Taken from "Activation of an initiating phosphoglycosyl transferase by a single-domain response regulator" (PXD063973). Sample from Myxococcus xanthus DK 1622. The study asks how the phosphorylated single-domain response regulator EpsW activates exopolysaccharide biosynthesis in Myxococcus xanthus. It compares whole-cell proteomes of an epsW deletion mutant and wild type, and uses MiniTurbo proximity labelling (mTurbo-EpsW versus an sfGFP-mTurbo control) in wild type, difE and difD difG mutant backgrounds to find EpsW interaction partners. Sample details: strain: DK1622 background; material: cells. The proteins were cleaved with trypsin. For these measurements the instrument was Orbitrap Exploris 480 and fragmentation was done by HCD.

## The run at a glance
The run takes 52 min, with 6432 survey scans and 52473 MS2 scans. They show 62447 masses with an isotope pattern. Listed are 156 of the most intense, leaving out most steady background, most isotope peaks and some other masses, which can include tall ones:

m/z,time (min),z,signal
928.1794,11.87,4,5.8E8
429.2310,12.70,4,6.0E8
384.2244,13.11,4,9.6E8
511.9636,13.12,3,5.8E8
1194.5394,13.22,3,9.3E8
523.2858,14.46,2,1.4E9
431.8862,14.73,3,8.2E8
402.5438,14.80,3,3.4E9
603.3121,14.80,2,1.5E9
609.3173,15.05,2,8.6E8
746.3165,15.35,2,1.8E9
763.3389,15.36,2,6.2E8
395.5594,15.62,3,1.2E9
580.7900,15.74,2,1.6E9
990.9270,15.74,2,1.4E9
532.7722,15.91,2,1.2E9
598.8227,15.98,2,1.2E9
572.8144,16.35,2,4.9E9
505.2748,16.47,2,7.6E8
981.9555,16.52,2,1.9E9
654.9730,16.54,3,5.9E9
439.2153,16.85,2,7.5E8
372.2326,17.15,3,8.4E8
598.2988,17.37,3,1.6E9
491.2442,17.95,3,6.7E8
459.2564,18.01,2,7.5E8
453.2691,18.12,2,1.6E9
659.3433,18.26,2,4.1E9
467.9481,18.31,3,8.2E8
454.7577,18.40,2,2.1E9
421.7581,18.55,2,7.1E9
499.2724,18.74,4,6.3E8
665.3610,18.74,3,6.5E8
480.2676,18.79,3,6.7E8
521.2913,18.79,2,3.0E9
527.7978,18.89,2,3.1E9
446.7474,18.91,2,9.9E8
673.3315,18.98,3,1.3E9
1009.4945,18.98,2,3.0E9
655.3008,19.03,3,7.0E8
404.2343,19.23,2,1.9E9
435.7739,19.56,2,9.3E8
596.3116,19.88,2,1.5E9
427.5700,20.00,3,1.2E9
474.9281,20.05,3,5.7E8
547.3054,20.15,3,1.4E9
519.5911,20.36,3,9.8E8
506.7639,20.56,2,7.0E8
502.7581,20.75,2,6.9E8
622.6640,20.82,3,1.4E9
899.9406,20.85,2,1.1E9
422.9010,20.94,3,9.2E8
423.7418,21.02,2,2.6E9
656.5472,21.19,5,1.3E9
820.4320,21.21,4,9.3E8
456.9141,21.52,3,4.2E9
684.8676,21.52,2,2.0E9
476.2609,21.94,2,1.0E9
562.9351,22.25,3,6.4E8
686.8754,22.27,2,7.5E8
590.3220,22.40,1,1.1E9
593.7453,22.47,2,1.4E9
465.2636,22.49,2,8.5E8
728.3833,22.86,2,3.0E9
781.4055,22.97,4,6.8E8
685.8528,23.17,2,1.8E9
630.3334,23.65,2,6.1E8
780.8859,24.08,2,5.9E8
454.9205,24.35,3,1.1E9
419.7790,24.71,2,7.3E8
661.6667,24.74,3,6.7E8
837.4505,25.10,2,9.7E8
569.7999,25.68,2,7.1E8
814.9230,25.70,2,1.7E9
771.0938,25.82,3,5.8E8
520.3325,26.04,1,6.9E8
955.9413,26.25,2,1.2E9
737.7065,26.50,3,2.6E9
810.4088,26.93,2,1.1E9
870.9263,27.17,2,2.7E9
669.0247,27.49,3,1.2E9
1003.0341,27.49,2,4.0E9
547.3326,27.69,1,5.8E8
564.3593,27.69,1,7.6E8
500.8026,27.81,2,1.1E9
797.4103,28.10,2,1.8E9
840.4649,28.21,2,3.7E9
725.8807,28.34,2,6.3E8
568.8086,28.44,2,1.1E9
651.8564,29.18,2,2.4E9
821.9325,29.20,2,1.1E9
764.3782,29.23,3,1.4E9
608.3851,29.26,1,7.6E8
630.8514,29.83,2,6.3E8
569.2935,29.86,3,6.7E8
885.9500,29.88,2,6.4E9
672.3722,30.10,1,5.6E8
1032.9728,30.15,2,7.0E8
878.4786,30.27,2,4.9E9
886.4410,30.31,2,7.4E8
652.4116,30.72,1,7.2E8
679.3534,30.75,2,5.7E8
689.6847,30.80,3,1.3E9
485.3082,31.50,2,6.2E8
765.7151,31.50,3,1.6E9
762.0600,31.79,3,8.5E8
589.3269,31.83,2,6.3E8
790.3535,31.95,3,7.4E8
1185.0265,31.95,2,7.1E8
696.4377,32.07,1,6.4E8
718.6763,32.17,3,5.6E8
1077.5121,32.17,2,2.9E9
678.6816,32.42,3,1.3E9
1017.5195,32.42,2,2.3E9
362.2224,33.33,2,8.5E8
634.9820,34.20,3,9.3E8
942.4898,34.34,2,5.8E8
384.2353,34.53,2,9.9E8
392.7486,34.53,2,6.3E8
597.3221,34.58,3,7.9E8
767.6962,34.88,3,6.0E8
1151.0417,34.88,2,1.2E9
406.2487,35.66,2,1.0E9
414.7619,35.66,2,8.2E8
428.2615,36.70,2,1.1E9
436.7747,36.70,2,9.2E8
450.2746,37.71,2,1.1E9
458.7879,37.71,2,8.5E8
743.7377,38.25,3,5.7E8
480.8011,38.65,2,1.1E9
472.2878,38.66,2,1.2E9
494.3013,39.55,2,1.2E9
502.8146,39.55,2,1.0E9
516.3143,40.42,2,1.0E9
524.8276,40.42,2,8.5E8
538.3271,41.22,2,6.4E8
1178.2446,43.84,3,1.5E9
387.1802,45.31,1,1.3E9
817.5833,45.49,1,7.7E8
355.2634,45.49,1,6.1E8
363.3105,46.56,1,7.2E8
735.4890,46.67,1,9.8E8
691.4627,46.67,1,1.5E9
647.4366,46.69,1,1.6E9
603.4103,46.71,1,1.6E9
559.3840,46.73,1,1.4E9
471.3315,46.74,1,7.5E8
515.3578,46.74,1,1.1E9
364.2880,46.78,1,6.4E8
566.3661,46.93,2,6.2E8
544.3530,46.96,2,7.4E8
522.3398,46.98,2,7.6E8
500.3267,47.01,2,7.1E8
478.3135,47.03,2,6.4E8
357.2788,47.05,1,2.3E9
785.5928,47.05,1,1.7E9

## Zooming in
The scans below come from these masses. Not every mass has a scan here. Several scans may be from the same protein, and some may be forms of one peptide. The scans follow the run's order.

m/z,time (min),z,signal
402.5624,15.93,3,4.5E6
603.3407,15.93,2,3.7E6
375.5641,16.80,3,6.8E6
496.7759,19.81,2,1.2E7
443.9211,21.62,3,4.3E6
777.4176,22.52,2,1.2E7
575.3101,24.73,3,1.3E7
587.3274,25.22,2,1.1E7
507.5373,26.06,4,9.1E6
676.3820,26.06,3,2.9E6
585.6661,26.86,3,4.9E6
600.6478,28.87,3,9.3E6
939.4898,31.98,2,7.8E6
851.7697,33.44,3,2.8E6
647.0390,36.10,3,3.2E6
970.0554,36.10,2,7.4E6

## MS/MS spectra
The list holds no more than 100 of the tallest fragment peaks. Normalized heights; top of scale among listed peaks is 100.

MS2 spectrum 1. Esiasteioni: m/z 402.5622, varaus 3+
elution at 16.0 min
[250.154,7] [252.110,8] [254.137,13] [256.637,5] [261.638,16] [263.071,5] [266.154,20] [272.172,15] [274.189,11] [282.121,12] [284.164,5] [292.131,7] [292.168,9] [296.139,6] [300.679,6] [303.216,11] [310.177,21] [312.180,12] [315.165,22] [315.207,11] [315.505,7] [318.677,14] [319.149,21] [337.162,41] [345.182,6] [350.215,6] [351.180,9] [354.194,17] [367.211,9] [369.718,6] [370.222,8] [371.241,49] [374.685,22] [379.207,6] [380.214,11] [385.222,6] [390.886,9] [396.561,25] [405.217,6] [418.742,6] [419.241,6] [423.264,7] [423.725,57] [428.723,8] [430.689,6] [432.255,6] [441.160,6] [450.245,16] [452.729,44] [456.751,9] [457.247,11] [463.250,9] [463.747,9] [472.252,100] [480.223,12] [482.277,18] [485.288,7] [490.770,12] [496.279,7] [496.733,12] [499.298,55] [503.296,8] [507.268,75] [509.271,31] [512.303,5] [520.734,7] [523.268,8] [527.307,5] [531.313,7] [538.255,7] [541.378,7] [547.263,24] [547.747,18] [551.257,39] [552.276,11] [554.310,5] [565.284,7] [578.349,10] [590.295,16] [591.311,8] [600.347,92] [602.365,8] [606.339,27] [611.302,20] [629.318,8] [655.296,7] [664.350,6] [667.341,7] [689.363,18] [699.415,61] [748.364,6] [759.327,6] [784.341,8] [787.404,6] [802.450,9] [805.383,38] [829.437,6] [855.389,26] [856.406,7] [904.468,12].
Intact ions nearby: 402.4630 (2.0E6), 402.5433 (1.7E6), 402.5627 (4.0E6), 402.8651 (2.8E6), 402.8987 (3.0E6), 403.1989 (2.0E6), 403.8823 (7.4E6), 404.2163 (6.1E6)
Peaks accounted for: 272.172 (y2), 371.241 (y3), 499.298 (y4), 250.154 (y4^2), 600.347 (y5), 300.679 (y5^2), 699.415 (y6), 350.215 (y6^2), 337.162 (b3), 450.245 (b4), 507.268 (b5), 254.137 (b5^2), 606.339 (b6), 354.194 (b7^2), 482.277 (y4-NH3), 292.168 (y5-NH3^2), 369.718 (y7-H2O^2), 319.149 (b3-H2O), 689.363 (b7-H2O), 396.561 (precursor-H2O^3)
Top candidate: HAQLGVTQVRP [secure]

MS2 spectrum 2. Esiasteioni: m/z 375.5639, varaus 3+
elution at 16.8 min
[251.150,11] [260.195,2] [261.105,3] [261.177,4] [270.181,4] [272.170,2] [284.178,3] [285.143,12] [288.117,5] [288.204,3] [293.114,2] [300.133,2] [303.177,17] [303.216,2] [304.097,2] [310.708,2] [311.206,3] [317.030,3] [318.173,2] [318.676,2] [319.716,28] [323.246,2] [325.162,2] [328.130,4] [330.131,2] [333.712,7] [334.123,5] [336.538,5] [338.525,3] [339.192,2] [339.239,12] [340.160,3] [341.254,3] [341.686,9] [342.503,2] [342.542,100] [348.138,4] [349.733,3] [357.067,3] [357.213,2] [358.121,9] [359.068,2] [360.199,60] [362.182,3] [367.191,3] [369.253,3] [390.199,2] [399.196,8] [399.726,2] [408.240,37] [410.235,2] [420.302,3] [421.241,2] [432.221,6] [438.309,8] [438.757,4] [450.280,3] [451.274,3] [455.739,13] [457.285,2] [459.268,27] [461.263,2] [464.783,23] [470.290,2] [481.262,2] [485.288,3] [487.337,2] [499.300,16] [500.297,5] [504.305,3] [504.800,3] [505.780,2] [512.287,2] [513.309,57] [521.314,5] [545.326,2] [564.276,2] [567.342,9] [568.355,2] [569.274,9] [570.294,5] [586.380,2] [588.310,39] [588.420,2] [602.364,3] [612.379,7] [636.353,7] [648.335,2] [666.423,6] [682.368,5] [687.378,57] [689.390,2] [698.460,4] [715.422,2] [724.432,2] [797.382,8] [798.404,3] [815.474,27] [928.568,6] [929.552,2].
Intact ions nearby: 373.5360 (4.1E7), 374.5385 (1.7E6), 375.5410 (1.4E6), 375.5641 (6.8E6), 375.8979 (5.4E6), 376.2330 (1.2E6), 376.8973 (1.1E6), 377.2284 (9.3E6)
Peaks accounted for: 303.177 (y3), 360.199 (y4), 459.268 (y5), 588.310 (y6), 687.378 (y7), 815.474 (y8), 408.240 (y8^2), 464.783 (y9^2), 513.309 (y10^2), 342.542 (y10^3), 438.309 (b4), 666.423 (b6), 333.712 (b6^2), 570.294 (y6-H2O), 399.726 (y8-NH3^2), 504.305 (y10-H2O^2), 504.800 (y10-NH3^2), 339.239 (internal-PLK), 341.254 (internal-LKV), 357.213 (internal-KVE)
Top candidate: VPLKVEVGAGR [secure]

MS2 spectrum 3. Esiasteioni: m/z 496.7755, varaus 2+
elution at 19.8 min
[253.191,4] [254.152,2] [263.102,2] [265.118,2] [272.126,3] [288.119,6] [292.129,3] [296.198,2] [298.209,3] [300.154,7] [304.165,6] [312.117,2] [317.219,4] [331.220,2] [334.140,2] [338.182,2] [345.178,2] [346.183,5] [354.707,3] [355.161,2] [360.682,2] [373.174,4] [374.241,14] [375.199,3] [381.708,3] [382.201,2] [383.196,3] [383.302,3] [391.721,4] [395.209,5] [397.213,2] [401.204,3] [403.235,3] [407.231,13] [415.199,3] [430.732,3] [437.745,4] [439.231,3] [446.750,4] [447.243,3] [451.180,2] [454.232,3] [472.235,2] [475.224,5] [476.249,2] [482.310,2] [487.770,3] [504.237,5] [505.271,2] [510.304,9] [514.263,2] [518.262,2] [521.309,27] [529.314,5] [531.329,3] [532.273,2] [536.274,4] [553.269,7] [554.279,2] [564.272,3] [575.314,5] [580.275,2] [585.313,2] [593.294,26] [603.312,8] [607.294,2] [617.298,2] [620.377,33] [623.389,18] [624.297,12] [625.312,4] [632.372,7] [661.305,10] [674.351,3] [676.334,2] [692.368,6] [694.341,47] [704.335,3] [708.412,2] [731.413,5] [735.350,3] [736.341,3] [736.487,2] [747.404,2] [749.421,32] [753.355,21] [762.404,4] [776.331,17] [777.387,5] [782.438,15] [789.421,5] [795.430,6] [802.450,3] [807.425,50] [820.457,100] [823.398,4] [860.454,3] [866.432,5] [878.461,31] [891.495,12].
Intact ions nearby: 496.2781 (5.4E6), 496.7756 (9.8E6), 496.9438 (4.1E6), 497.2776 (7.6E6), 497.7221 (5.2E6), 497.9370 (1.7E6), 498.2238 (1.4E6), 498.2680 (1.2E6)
Peaks accounted for: 317.219 (y3), 374.241 (y4), 521.309 (y5), 620.377 (y6), 749.421 (y7), 820.457 (y8), 891.495 (y9), 373.174 (b4), 676.334 (b7), 731.413 (y7-H2O), 802.450 (y8-H2O), 355.161 (b4-H2O), 454.232 (b5-H2O), 345.178 (a4), 487.770 (precursor-H2O^2), 272.126 (internal-AAE), 300.154 (internal-AEV), 304.165 (internal-VFG), 403.235 (internal-VFGV)
Top candidate: TAAEVFGVAK [secure]
Further peaks fit a co-eluting peptide: AGKGPVLLEANTYR/3 at m/z 496.94, with 338.182 (y2), 439.231 (y3), 510.304 (b6), 623.389 (b7), 753.355 (y6), 866.432 (y7)

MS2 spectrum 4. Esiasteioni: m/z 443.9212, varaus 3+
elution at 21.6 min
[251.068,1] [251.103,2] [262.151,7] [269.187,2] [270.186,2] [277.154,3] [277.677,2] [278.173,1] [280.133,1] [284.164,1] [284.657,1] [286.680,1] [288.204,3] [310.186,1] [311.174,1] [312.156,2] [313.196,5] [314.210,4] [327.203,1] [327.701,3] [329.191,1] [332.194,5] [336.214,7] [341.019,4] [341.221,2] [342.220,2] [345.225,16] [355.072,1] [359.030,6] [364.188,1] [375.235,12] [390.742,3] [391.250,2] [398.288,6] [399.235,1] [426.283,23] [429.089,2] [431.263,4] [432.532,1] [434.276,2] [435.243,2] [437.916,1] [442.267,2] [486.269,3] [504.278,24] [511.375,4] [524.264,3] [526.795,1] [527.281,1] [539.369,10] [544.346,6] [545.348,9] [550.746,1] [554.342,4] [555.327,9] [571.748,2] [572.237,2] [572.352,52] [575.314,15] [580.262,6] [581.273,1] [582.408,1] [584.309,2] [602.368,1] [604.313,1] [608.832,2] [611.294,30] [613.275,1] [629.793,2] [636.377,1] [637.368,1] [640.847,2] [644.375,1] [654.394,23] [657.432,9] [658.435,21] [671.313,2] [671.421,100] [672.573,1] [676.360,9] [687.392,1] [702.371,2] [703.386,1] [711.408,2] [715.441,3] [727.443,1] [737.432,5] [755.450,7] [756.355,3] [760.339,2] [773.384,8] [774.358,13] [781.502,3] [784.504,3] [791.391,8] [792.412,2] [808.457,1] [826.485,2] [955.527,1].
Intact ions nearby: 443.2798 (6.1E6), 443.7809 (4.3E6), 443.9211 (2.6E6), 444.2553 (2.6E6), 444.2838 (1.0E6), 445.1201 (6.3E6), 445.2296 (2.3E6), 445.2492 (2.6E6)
Peaks accounted for: 262.151 (y2), 375.235 (y3), 504.278 (y4), 575.314 (y5), 676.360 (y6), 791.391 (y7), 313.196 (b3), 426.283 (b4), 539.369 (b5), 270.186 (b5^2), 654.394 (b6), 327.701 (b6^2), 755.450 (b7), 826.485 (b8), 955.527 (b9), 486.269 (y4-H2O), 773.384 (y7-H2O), 774.358 (y7-NH3), 636.377 (b6-H2O), 637.368 (b6-NH3), 737.432 (b7-H2O), 808.457 (b8-H2O), 398.288 (a4), 511.375 (a5), 727.443 (a7), 437.916 (precursor-H2O^3)
Top candidate: RGVLLDTAELSR [secure]
Further peaks fit a co-eluting peptide: TLVQVGLR/2 at m/z 443.28, with 288.204 (y2), 314.210 (b3), 345.225 (y3), 442.267 (b4), 572.352 (y5), 671.421 (y6), 784.504 (y7)

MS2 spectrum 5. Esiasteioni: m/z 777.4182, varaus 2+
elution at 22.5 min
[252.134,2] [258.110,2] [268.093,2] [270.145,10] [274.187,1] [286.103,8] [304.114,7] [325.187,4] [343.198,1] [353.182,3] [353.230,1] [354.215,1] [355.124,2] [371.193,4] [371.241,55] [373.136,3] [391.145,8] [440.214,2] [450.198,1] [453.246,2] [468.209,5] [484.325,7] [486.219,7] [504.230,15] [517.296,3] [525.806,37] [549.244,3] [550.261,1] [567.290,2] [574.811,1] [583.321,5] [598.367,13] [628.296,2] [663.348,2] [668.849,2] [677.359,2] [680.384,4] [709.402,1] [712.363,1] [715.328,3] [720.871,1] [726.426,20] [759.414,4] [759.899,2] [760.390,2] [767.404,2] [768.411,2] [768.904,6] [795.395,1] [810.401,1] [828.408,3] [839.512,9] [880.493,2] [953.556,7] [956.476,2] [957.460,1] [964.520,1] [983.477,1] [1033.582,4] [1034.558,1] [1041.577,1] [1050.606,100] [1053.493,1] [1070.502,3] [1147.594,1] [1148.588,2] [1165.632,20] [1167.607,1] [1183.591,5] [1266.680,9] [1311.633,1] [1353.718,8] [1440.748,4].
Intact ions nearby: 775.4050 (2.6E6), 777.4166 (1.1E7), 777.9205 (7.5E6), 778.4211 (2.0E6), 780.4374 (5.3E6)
Peaks accounted for: 274.187 (y2), 371.241 (y3), 484.325 (y4), 598.367 (y5), 726.426 (y6), 839.512 (y7), 953.556 (y8), 1050.606 (y9), 525.806 (y9^2), 1165.632 (y10), 583.321 (y10^2), 1266.680 (y11), 1353.718 (y12), 677.359 (y12^2), 1440.748 (y13), 720.871 (y13^2), 504.230 (b5), 715.328 (b7), 828.408 (b8), 956.476 (b9), 1070.502 (b10), 1183.591 (b11), 353.230 (y3-H2O), 354.215 (y3-NH3), 709.402 (y6-NH3), 1033.582 (y9-NH3), 517.296 (y9-NH3^2), 574.811 (y10-NH3^2), 668.849 (y12-NH3^2), 712.363 (y13-NH3^2), 270.145 (b3-H2O), 371.193 (b4-H2O), 486.219 (b5-H2O), 810.401 (b8-H2O), 1053.493 (b10-NH3), 768.411 (precursor-H2O^2), 768.904 (precursor-NH3^2), 286.103 (internal-STD-H2O), 304.114 (internal-STD), 325.187 (internal-PNL), 391.145 (internal-SSTD), 440.214 (internal-DPNL), 453.246 (internal-PNLQ), 567.290 (internal-PNLQN)
Top candidate: LSSTDPNLQNIPVR [secure]

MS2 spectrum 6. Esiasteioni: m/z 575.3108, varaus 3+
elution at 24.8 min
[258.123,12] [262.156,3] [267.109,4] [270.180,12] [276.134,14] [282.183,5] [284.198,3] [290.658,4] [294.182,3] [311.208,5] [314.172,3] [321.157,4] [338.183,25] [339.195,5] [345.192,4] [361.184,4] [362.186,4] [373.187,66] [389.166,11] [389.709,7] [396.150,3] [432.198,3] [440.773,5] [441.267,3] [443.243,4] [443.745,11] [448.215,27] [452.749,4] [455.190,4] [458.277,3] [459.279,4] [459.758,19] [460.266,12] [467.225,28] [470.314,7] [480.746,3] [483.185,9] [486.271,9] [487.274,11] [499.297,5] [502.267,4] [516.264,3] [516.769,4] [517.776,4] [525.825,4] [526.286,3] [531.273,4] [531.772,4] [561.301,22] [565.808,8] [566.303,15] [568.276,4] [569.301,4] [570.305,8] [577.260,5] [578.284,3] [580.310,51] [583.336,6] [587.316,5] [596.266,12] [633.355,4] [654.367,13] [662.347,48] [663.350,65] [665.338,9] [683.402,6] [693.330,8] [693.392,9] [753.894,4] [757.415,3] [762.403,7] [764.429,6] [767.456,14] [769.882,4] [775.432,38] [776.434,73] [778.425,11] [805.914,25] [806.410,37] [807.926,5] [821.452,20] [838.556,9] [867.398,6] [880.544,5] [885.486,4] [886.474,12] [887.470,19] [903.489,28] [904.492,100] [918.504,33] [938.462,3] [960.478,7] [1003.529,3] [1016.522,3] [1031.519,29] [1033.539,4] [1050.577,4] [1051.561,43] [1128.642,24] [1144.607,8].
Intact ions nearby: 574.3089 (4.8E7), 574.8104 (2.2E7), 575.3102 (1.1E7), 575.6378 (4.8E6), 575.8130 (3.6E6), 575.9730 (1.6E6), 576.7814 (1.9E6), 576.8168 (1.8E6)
Peaks accounted for: 338.183 (y2), 467.225 (y3), 580.310 (y4), 290.658 (y4^2), 693.392 (y5), 764.429 (y6), 821.452 (y7), 918.504 (y8), 459.758 (y8^2), 1128.642 (y10), 633.355 (y11^2), 762.403 (y13^2), 805.914 (y14^2), 596.266 (b5), 693.330 (b6), 806.410 (b7), 960.478 (b9), 480.746 (b9^2), 1031.519 (b10), 516.264 (b10^2), 1144.607 (b11), 321.157 (y2-NH3), 753.894 (y13-NH3^2), 568.276 (a5), 1003.529 (a10), 569.301 (precursor-H2O^3), 396.150 (internal-EEH), 483.185 (internal-SEEH), 516.769 (b10^2 M+1)
Top candidate: LSEEHPLPGAIIEYR [probable]

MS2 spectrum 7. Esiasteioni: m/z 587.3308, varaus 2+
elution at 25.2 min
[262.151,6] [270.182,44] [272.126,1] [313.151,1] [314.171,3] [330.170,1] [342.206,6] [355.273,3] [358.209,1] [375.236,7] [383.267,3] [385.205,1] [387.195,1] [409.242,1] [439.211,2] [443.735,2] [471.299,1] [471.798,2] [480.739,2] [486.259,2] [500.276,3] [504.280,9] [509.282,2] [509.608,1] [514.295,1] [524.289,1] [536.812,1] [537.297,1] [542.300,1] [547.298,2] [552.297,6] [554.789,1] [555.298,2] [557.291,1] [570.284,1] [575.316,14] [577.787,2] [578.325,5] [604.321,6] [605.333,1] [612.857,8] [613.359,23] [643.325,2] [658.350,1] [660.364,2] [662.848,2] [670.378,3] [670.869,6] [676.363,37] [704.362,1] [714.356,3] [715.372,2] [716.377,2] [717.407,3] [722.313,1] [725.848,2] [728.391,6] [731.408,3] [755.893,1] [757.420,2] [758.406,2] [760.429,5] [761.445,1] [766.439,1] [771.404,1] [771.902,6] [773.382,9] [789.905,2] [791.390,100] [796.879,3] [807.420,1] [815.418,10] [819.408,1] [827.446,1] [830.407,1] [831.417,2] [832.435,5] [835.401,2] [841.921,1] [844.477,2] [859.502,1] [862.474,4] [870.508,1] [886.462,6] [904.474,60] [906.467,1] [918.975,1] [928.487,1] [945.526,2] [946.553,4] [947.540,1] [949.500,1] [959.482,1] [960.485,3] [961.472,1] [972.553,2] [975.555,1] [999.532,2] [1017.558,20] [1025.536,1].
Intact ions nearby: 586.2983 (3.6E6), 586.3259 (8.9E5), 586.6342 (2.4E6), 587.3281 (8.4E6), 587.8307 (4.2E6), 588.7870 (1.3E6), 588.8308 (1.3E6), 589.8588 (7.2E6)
Compared with scan 4, this peptide measures about 156.09 Da lighter. Recurring here: scan 4's y2, y3, y4, y5, y6 and y7. Shifted by that mass: scan 4's b4 to 270.182 (b3 here), b5 to 383.267 (b4 here), b8 to 670.378 (b7 here).
Peaks accounted for: 262.151 (y2), 375.236 (y3), 504.280 (y4), 575.316 (y5), 676.363 (y6), 791.390 (y7), 904.474 (y8), 1017.558 (y9), 509.282 (y9^2), 270.182 (b3), 383.267 (b4), 670.378 (b7), 999.532 (b10), 358.209 (y3-NH3), 658.350 (y6-H2O), 330.170 (y6-NH3^2), 773.382 (y7-H2O), 387.195 (y7-H2O^2), 886.462 (y8-H2O), 443.735 (y8-H2O^2), 500.276 (y9-H2O^2), 355.273 (a4), 578.325 (precursor-H2O^2), 314.171 (internal-AEL), 342.206 (internal-LLD)
Top candidate: GVLLDTAELSR [probable]
Further peaks fit a co-eluting peptide: GGNLDLGPFQR/2 at m/z 587.30, with 547.298 (y4), 604.321 (y5), 717.407 (y6), 832.435 (y7)

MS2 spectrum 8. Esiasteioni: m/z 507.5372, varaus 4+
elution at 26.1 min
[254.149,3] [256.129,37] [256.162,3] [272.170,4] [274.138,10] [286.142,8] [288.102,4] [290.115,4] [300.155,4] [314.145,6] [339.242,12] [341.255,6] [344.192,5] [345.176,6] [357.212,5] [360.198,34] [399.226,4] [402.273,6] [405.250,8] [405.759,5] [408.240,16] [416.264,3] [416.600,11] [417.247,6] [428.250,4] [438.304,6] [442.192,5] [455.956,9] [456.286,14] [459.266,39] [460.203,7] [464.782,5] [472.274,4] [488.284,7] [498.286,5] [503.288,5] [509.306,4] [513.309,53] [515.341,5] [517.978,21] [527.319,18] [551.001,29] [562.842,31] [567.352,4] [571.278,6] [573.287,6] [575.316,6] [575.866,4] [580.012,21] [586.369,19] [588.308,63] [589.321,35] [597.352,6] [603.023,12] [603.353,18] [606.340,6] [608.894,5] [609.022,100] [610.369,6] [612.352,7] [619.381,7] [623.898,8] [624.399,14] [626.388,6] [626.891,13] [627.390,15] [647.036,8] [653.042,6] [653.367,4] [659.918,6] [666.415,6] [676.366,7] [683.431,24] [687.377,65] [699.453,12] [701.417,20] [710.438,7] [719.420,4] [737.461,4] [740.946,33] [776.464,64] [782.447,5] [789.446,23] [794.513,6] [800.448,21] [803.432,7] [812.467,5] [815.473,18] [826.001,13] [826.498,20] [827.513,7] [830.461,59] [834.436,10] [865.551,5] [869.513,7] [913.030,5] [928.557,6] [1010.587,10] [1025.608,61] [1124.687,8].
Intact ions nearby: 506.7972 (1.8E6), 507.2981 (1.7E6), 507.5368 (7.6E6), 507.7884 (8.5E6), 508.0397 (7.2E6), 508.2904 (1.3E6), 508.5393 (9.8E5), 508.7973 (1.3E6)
Compared with scan 2, this peptide measures about 902.45 Da heavier. Recurring here: that scan's y4, y5, y6, y7, y8, y8^2, y9^2 and y10^2.
Peaks accounted for: 360.198 (y4), 459.266 (y5), 588.308 (y6), 687.377 (y7), 344.192 (y7^2), 815.473 (y8), 408.240 (y8^2), 928.557 (y9), 464.782 (y9^2), 1025.608 (y10), 513.309 (y10^2), 1124.687 (y11), 562.842 (y11^2), 626.891 (y12^2), 683.431 (y13^2), 455.956 (y13^3), 740.946 (y14^2), 776.464 (y15^2), 517.978 (y15^3), 826.001 (y16^2), 551.001 (y16^3), 869.513 (y17^2), 580.012 (y17^3), 913.030 (y18^2), 609.022 (y18^3), 290.115 (b3), 571.278 (y6-NH3), 286.142 (y6-NH3^2), 256.129 (internal-SSV-H2O), 274.138 (internal-SSV), 300.155 (internal-ADL), 341.255 (internal-LKV), 345.176 (internal-SSVA), 357.212 (internal-DLK), 399.226 (internal-VADL), 428.250 (internal-ADLK), 438.304 (internal-LKVP), 567.352 (internal-PLKVE), 666.415 (internal-PLKVEV), 627.390 (y12^2 M+1), 826.498 (y16^2 M+1)
Top candidate: AMSSVADLKVPLKVEVGAGR [secure]
Further peaks fit a co-eluting peptide: ANQLANLLR/2 at m/z 506.80, with 314.145 (b3), 586.369 (y5), 699.453 (y6), 827.513 (y7)

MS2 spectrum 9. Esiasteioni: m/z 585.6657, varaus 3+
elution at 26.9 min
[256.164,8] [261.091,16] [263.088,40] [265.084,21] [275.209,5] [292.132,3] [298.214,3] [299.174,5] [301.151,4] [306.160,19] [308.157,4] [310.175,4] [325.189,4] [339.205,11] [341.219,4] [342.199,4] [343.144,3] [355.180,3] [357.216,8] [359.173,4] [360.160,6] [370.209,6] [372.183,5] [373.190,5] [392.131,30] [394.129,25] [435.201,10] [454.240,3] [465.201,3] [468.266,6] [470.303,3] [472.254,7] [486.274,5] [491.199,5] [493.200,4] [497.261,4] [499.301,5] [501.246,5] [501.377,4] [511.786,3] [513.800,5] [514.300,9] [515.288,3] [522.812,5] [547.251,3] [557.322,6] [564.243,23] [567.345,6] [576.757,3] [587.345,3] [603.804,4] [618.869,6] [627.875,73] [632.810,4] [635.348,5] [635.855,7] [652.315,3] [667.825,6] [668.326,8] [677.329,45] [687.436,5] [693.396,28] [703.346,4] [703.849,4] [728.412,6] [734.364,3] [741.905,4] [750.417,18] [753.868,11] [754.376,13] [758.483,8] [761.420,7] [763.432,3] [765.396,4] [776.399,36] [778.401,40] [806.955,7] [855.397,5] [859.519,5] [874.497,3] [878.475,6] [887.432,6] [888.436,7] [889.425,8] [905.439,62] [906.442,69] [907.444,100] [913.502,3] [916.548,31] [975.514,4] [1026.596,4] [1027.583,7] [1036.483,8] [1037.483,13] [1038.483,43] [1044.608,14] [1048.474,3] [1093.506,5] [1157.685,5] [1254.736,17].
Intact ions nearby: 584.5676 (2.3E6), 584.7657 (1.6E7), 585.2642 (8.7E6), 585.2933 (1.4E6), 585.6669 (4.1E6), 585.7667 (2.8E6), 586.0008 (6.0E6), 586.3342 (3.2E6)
Peaks accounted for: 275.209 (y2), 501.377 (y4), 687.436 (y6), 758.483 (y7), 859.519 (y8), 916.548 (y9), 1044.608 (y10), 522.812 (y10^2), 1157.685 (y11), 1254.736 (y12), 627.875 (y12^2), 693.396 (y13^2), 750.417 (y14^2), 806.955 (y15^2), 256.164 (b3), 370.209 (b4), 501.246 (b5), 1026.596 (y10-H2O), 1027.583 (y10-NH3), 513.800 (y10-H2O^2), 514.300 (y10-NH3^2), 618.869 (y12-H2O^2), 741.905 (y14-NH3^2), 299.174 (internal-AIN), 301.151 (internal-GTAA), 339.205 (internal-PIQ), 343.144 (internal-NMP), 359.173 (internal-INM)
Top candidate: AAINMPIQGTAADLIKK [secure]
Further peaks fit a co-eluting peptide: MMEVLEEMR/2 at m/z 584.26, with 263.088 (b2), 306.160 (y2), 392.131 (b3), 435.201 (y3), 491.199 (b4), 564.243 (y4), 677.329 (y5), 776.399 (y6), 905.439 (y7), 1036.483 (y8)

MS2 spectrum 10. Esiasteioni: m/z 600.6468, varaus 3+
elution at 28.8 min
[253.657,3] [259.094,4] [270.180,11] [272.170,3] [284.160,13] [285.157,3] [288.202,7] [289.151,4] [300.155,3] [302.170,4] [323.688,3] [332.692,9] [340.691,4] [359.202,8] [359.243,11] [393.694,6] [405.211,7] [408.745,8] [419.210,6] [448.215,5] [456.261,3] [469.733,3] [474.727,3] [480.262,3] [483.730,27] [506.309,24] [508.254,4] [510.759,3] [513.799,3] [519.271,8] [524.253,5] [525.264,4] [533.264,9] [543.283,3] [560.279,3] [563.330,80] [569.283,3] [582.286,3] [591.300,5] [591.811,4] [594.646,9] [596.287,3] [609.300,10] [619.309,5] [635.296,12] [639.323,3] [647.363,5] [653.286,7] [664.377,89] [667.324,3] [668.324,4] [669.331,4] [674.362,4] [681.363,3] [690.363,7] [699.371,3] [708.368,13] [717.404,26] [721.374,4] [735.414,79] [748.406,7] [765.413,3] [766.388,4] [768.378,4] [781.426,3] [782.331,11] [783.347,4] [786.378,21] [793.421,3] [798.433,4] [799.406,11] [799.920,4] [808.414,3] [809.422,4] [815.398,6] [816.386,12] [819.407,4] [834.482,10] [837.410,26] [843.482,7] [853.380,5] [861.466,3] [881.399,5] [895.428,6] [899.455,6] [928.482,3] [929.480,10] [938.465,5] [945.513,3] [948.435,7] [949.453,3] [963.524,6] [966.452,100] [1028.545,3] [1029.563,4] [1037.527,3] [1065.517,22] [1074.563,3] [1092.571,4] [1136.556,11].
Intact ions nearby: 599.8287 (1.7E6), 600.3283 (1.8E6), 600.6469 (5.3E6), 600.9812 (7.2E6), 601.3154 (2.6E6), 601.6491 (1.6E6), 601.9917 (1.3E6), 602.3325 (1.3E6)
Peaks accounted for: 288.202 (y2), 359.243 (y3), 506.309 (y4), 253.657 (y4^2), 563.330 (y5), 664.377 (y6), 332.692 (y6^2), 735.414 (y7), 834.482 (y8), 963.524 (y9), 1092.571 (y10), 808.414 (y15^2), 508.254 (b5), 609.300 (b6), 708.368 (b7), 837.410 (b8), 419.210 (b8^2), 966.452 (b9), 483.730 (b9^2), 1065.517 (b10), 533.264 (b10^2), 1136.556 (b11), 619.309 (b12^2), 323.688 (y6-H2O^2), 717.404 (y7-H2O), 359.202 (y7-H2O^2), 408.745 (y8-H2O^2), 945.513 (y9-H2O), 1074.563 (y10-H2O), 799.406 (y15-H2O^2), 690.363 (b7-H2O), 819.407 (b8-H2O), 948.435 (b9-H2O), 474.727 (b9-H2O^2), 524.253 (b10-H2O^2), 1037.527 (a10), 594.646 (precursor-H2O^3), 259.094 (internal-EE), 300.155 (internal-LAD)
Top candidate: ALADHTVEEVATGFAIR [secure]

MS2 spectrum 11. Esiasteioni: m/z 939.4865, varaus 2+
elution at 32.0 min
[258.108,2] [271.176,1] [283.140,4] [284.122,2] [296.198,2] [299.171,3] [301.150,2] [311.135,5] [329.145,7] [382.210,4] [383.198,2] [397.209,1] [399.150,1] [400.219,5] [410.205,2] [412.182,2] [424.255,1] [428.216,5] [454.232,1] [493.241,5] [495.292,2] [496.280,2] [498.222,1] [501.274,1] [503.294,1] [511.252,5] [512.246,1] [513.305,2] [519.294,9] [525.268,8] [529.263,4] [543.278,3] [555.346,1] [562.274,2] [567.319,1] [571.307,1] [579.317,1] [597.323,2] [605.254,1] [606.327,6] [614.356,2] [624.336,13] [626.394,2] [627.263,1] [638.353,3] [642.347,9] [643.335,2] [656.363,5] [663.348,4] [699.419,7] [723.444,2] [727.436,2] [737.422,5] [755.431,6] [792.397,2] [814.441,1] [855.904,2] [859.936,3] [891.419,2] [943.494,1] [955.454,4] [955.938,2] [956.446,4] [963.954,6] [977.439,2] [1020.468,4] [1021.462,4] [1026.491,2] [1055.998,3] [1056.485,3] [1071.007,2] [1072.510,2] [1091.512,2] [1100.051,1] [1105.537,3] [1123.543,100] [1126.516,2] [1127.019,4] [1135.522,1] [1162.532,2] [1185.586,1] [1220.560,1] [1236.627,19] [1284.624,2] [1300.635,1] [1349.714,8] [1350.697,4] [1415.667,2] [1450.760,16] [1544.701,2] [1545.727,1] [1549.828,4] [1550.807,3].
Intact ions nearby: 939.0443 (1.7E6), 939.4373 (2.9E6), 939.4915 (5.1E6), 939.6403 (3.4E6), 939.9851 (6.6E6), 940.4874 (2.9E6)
Peaks accounted for: 519.294 (y5), 606.327 (y6), 663.348 (y7), 792.397 (y8), 955.454 (y9), 1026.491 (y10), 1123.543 (y11), 562.274 (y11^2), 1236.627 (y12), 1349.714 (y13), 1450.760 (y14), 1549.828 (y15), 258.108 (b3), 329.145 (b4), 428.216 (b5), 529.263 (b6), 642.347 (b7), 755.431 (b8), 1105.537 (y11-H2O), 311.135 (b4-H2O), 410.205 (b5-H2O), 511.252 (b6-H2O), 624.336 (b7-H2O), 737.422 (b8-H2O), 301.150 (a4), 400.219 (a5), 614.356 (a7), 727.436 (a8), 299.171 (internal-AGAV), 605.254 (internal-PAYEGS)
Top candidate: EAGAVTLIPAYEGSPFGAK [secure]

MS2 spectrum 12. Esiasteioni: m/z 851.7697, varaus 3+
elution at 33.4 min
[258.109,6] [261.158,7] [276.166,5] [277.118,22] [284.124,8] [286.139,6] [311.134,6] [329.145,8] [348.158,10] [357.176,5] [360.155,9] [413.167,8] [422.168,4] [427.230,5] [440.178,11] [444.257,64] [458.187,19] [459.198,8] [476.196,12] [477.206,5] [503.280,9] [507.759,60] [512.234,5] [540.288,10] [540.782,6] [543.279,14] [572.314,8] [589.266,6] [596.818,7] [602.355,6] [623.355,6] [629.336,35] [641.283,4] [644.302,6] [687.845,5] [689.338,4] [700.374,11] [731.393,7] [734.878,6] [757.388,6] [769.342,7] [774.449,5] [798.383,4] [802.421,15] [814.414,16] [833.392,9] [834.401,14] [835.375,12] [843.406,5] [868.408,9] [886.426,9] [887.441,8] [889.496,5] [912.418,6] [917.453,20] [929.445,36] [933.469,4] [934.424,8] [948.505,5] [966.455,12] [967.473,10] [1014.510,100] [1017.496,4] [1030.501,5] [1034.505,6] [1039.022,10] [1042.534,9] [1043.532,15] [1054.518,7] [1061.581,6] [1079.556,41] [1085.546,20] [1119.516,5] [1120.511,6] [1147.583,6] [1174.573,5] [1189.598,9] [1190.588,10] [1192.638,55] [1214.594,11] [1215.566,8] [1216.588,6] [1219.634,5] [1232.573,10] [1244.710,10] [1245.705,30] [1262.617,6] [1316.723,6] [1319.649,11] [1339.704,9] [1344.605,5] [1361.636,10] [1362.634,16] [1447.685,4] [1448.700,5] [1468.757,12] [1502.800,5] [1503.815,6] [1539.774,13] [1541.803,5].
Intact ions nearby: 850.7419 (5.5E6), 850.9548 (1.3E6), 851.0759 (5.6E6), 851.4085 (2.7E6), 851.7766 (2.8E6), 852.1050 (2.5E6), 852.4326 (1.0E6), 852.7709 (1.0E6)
Peaks accounted for: 503.280 (y4), 602.355 (y5), 731.393 (y6), 802.421 (y7), 917.453 (y8), 1014.510 (y9), 507.759 (y9^2), 1085.546 (y10), 543.279 (y10^2), 1214.594 (y11), 1361.636 (y12), 1034.505 (y18^2), 966.455 (b8), 1079.556 (b9), 540.288 (b9^2), 1192.638 (b10), 596.818 (b10^2), 1339.704 (b11), 1468.757 (b12), 734.878 (b12^2), 1539.774 (b13), 1344.605 (y12-NH3), 967.473 (b17-H2O^2), 1017.496 (b18-NH3^2), 284.124 (internal-APD), 348.158 (internal-FEA), 357.176 (internal-VEQ), 413.167 (internal-EAPD), 512.234 (internal-PDAEV), 1362.634 (y12 M+1)
Top candidate: MLLQVHDELLFEAPDAEVEQVK [secure]
Further peaks fit a co-eluting peptide: SGTTEPFDVGQLEFIDNAGQPATR/3 at m/z 850.74, with 276.166 (y2), 444.257 (y4), 476.196 (b5), 572.314 (y5), 629.336 (y6), 700.374 (y7), 814.414 (y8), 929.445 (y9), 1189.598 (y11), 1232.573 (b12)

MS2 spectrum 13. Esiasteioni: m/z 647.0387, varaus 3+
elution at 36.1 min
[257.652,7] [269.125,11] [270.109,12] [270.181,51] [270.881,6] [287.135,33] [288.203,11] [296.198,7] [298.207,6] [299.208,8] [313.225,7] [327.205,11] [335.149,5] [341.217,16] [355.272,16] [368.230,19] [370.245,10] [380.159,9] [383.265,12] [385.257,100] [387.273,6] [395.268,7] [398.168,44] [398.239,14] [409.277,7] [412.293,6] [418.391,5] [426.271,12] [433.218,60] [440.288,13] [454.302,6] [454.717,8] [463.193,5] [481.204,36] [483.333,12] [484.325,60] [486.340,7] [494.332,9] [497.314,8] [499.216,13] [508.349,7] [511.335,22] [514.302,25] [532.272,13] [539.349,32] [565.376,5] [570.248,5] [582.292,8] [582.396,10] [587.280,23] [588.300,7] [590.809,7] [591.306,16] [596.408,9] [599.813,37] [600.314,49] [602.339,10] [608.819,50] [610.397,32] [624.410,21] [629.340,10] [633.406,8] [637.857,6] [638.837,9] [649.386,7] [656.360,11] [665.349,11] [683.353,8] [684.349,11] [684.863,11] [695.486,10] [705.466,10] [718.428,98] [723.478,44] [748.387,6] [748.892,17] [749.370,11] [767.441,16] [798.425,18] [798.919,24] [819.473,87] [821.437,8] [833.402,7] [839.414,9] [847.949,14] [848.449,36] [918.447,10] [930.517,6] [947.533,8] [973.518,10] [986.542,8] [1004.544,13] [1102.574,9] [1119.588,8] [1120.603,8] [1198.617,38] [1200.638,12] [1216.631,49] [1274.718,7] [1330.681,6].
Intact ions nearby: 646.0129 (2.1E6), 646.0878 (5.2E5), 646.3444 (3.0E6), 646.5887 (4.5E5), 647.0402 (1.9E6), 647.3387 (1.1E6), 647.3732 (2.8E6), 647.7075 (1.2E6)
Peaks accounted for: 288.203 (y2), 385.257 (y3), 484.325 (y4), 718.428 (y6), 819.473 (y7), 947.533 (y8), 1004.544 (y9), 1119.588 (y10), 1216.631 (y11), 608.819 (y11^2), 270.181 (b3), 383.265 (b4), 440.288 (b5), 539.349 (b6), 610.397 (b7), 723.478 (b8), 368.230 (y3-NH3), 930.517 (y8-NH3), 986.542 (y9-H2O), 1198.617 (y11-H2O), 599.813 (y11-H2O^2), 600.314 (y11-NH3^2), 656.360 (y12-H2O^2), 705.466 (b8-H2O), 1274.718 (b14-H2O), 355.272 (a4), 412.293 (a5), 582.396 (a7), 695.486 (a8), 269.125 (internal-GQT-H2O), 270.109 (internal-PDG), 287.135 (internal-GQT), 327.205 (internal-VGLG), 341.217 (internal-LGVA), 398.168 (internal-PDGQ), 499.216 (internal-PDGQT)
Top candidate: LVGLGVALPDGQTAYVPLR [secure]

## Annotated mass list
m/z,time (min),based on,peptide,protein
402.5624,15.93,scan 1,HAQLGVTQVRP,polA
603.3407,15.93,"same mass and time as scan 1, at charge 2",HAQLGVTQVRP,polA
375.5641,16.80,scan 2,VPLKVEVGAGR,polA
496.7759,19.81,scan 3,TAAEVFGVAK,polA
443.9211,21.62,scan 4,RGVLLDTAELSR,polA
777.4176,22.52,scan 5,LSSTDPNLQNIPVR,polA
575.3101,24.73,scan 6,LSEEHPLPGAIIEYR,polA
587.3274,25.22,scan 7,GVLLDTAELSR,polA
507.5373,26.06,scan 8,AMSSVADLKVPLKVEVGAGR,polA
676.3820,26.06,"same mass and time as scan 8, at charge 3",AMSSVADLKVPLKVEVGAGR,polA
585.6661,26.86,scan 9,AAINMPIQGTAADLIKK,polA
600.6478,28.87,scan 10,ALADHTVEEVATGFAIR,polA
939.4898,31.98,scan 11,EAGAVTLIPAYEGSPFGAK,polA
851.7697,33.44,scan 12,MLLQVHDELLFEAPDAEVEQVK,polA
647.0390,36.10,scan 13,LVGLGVALPDGQTAYVPLR,polA
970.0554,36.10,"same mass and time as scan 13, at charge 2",LVGLGVALPDGQTAYVPLR,polA

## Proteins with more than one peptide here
- Scans 1, 2, 3, 4, 5, 6, 7, 8, 9, 10, 11, 12 and 13: 13 peptides of DNA polymerase I (polA, Q1D7R1). These scans cover residues 331-379, 468-484, 525-536, 598-612, 649-662, 717-726, 822-838, 856-877 and 883-902 of its 908 residues.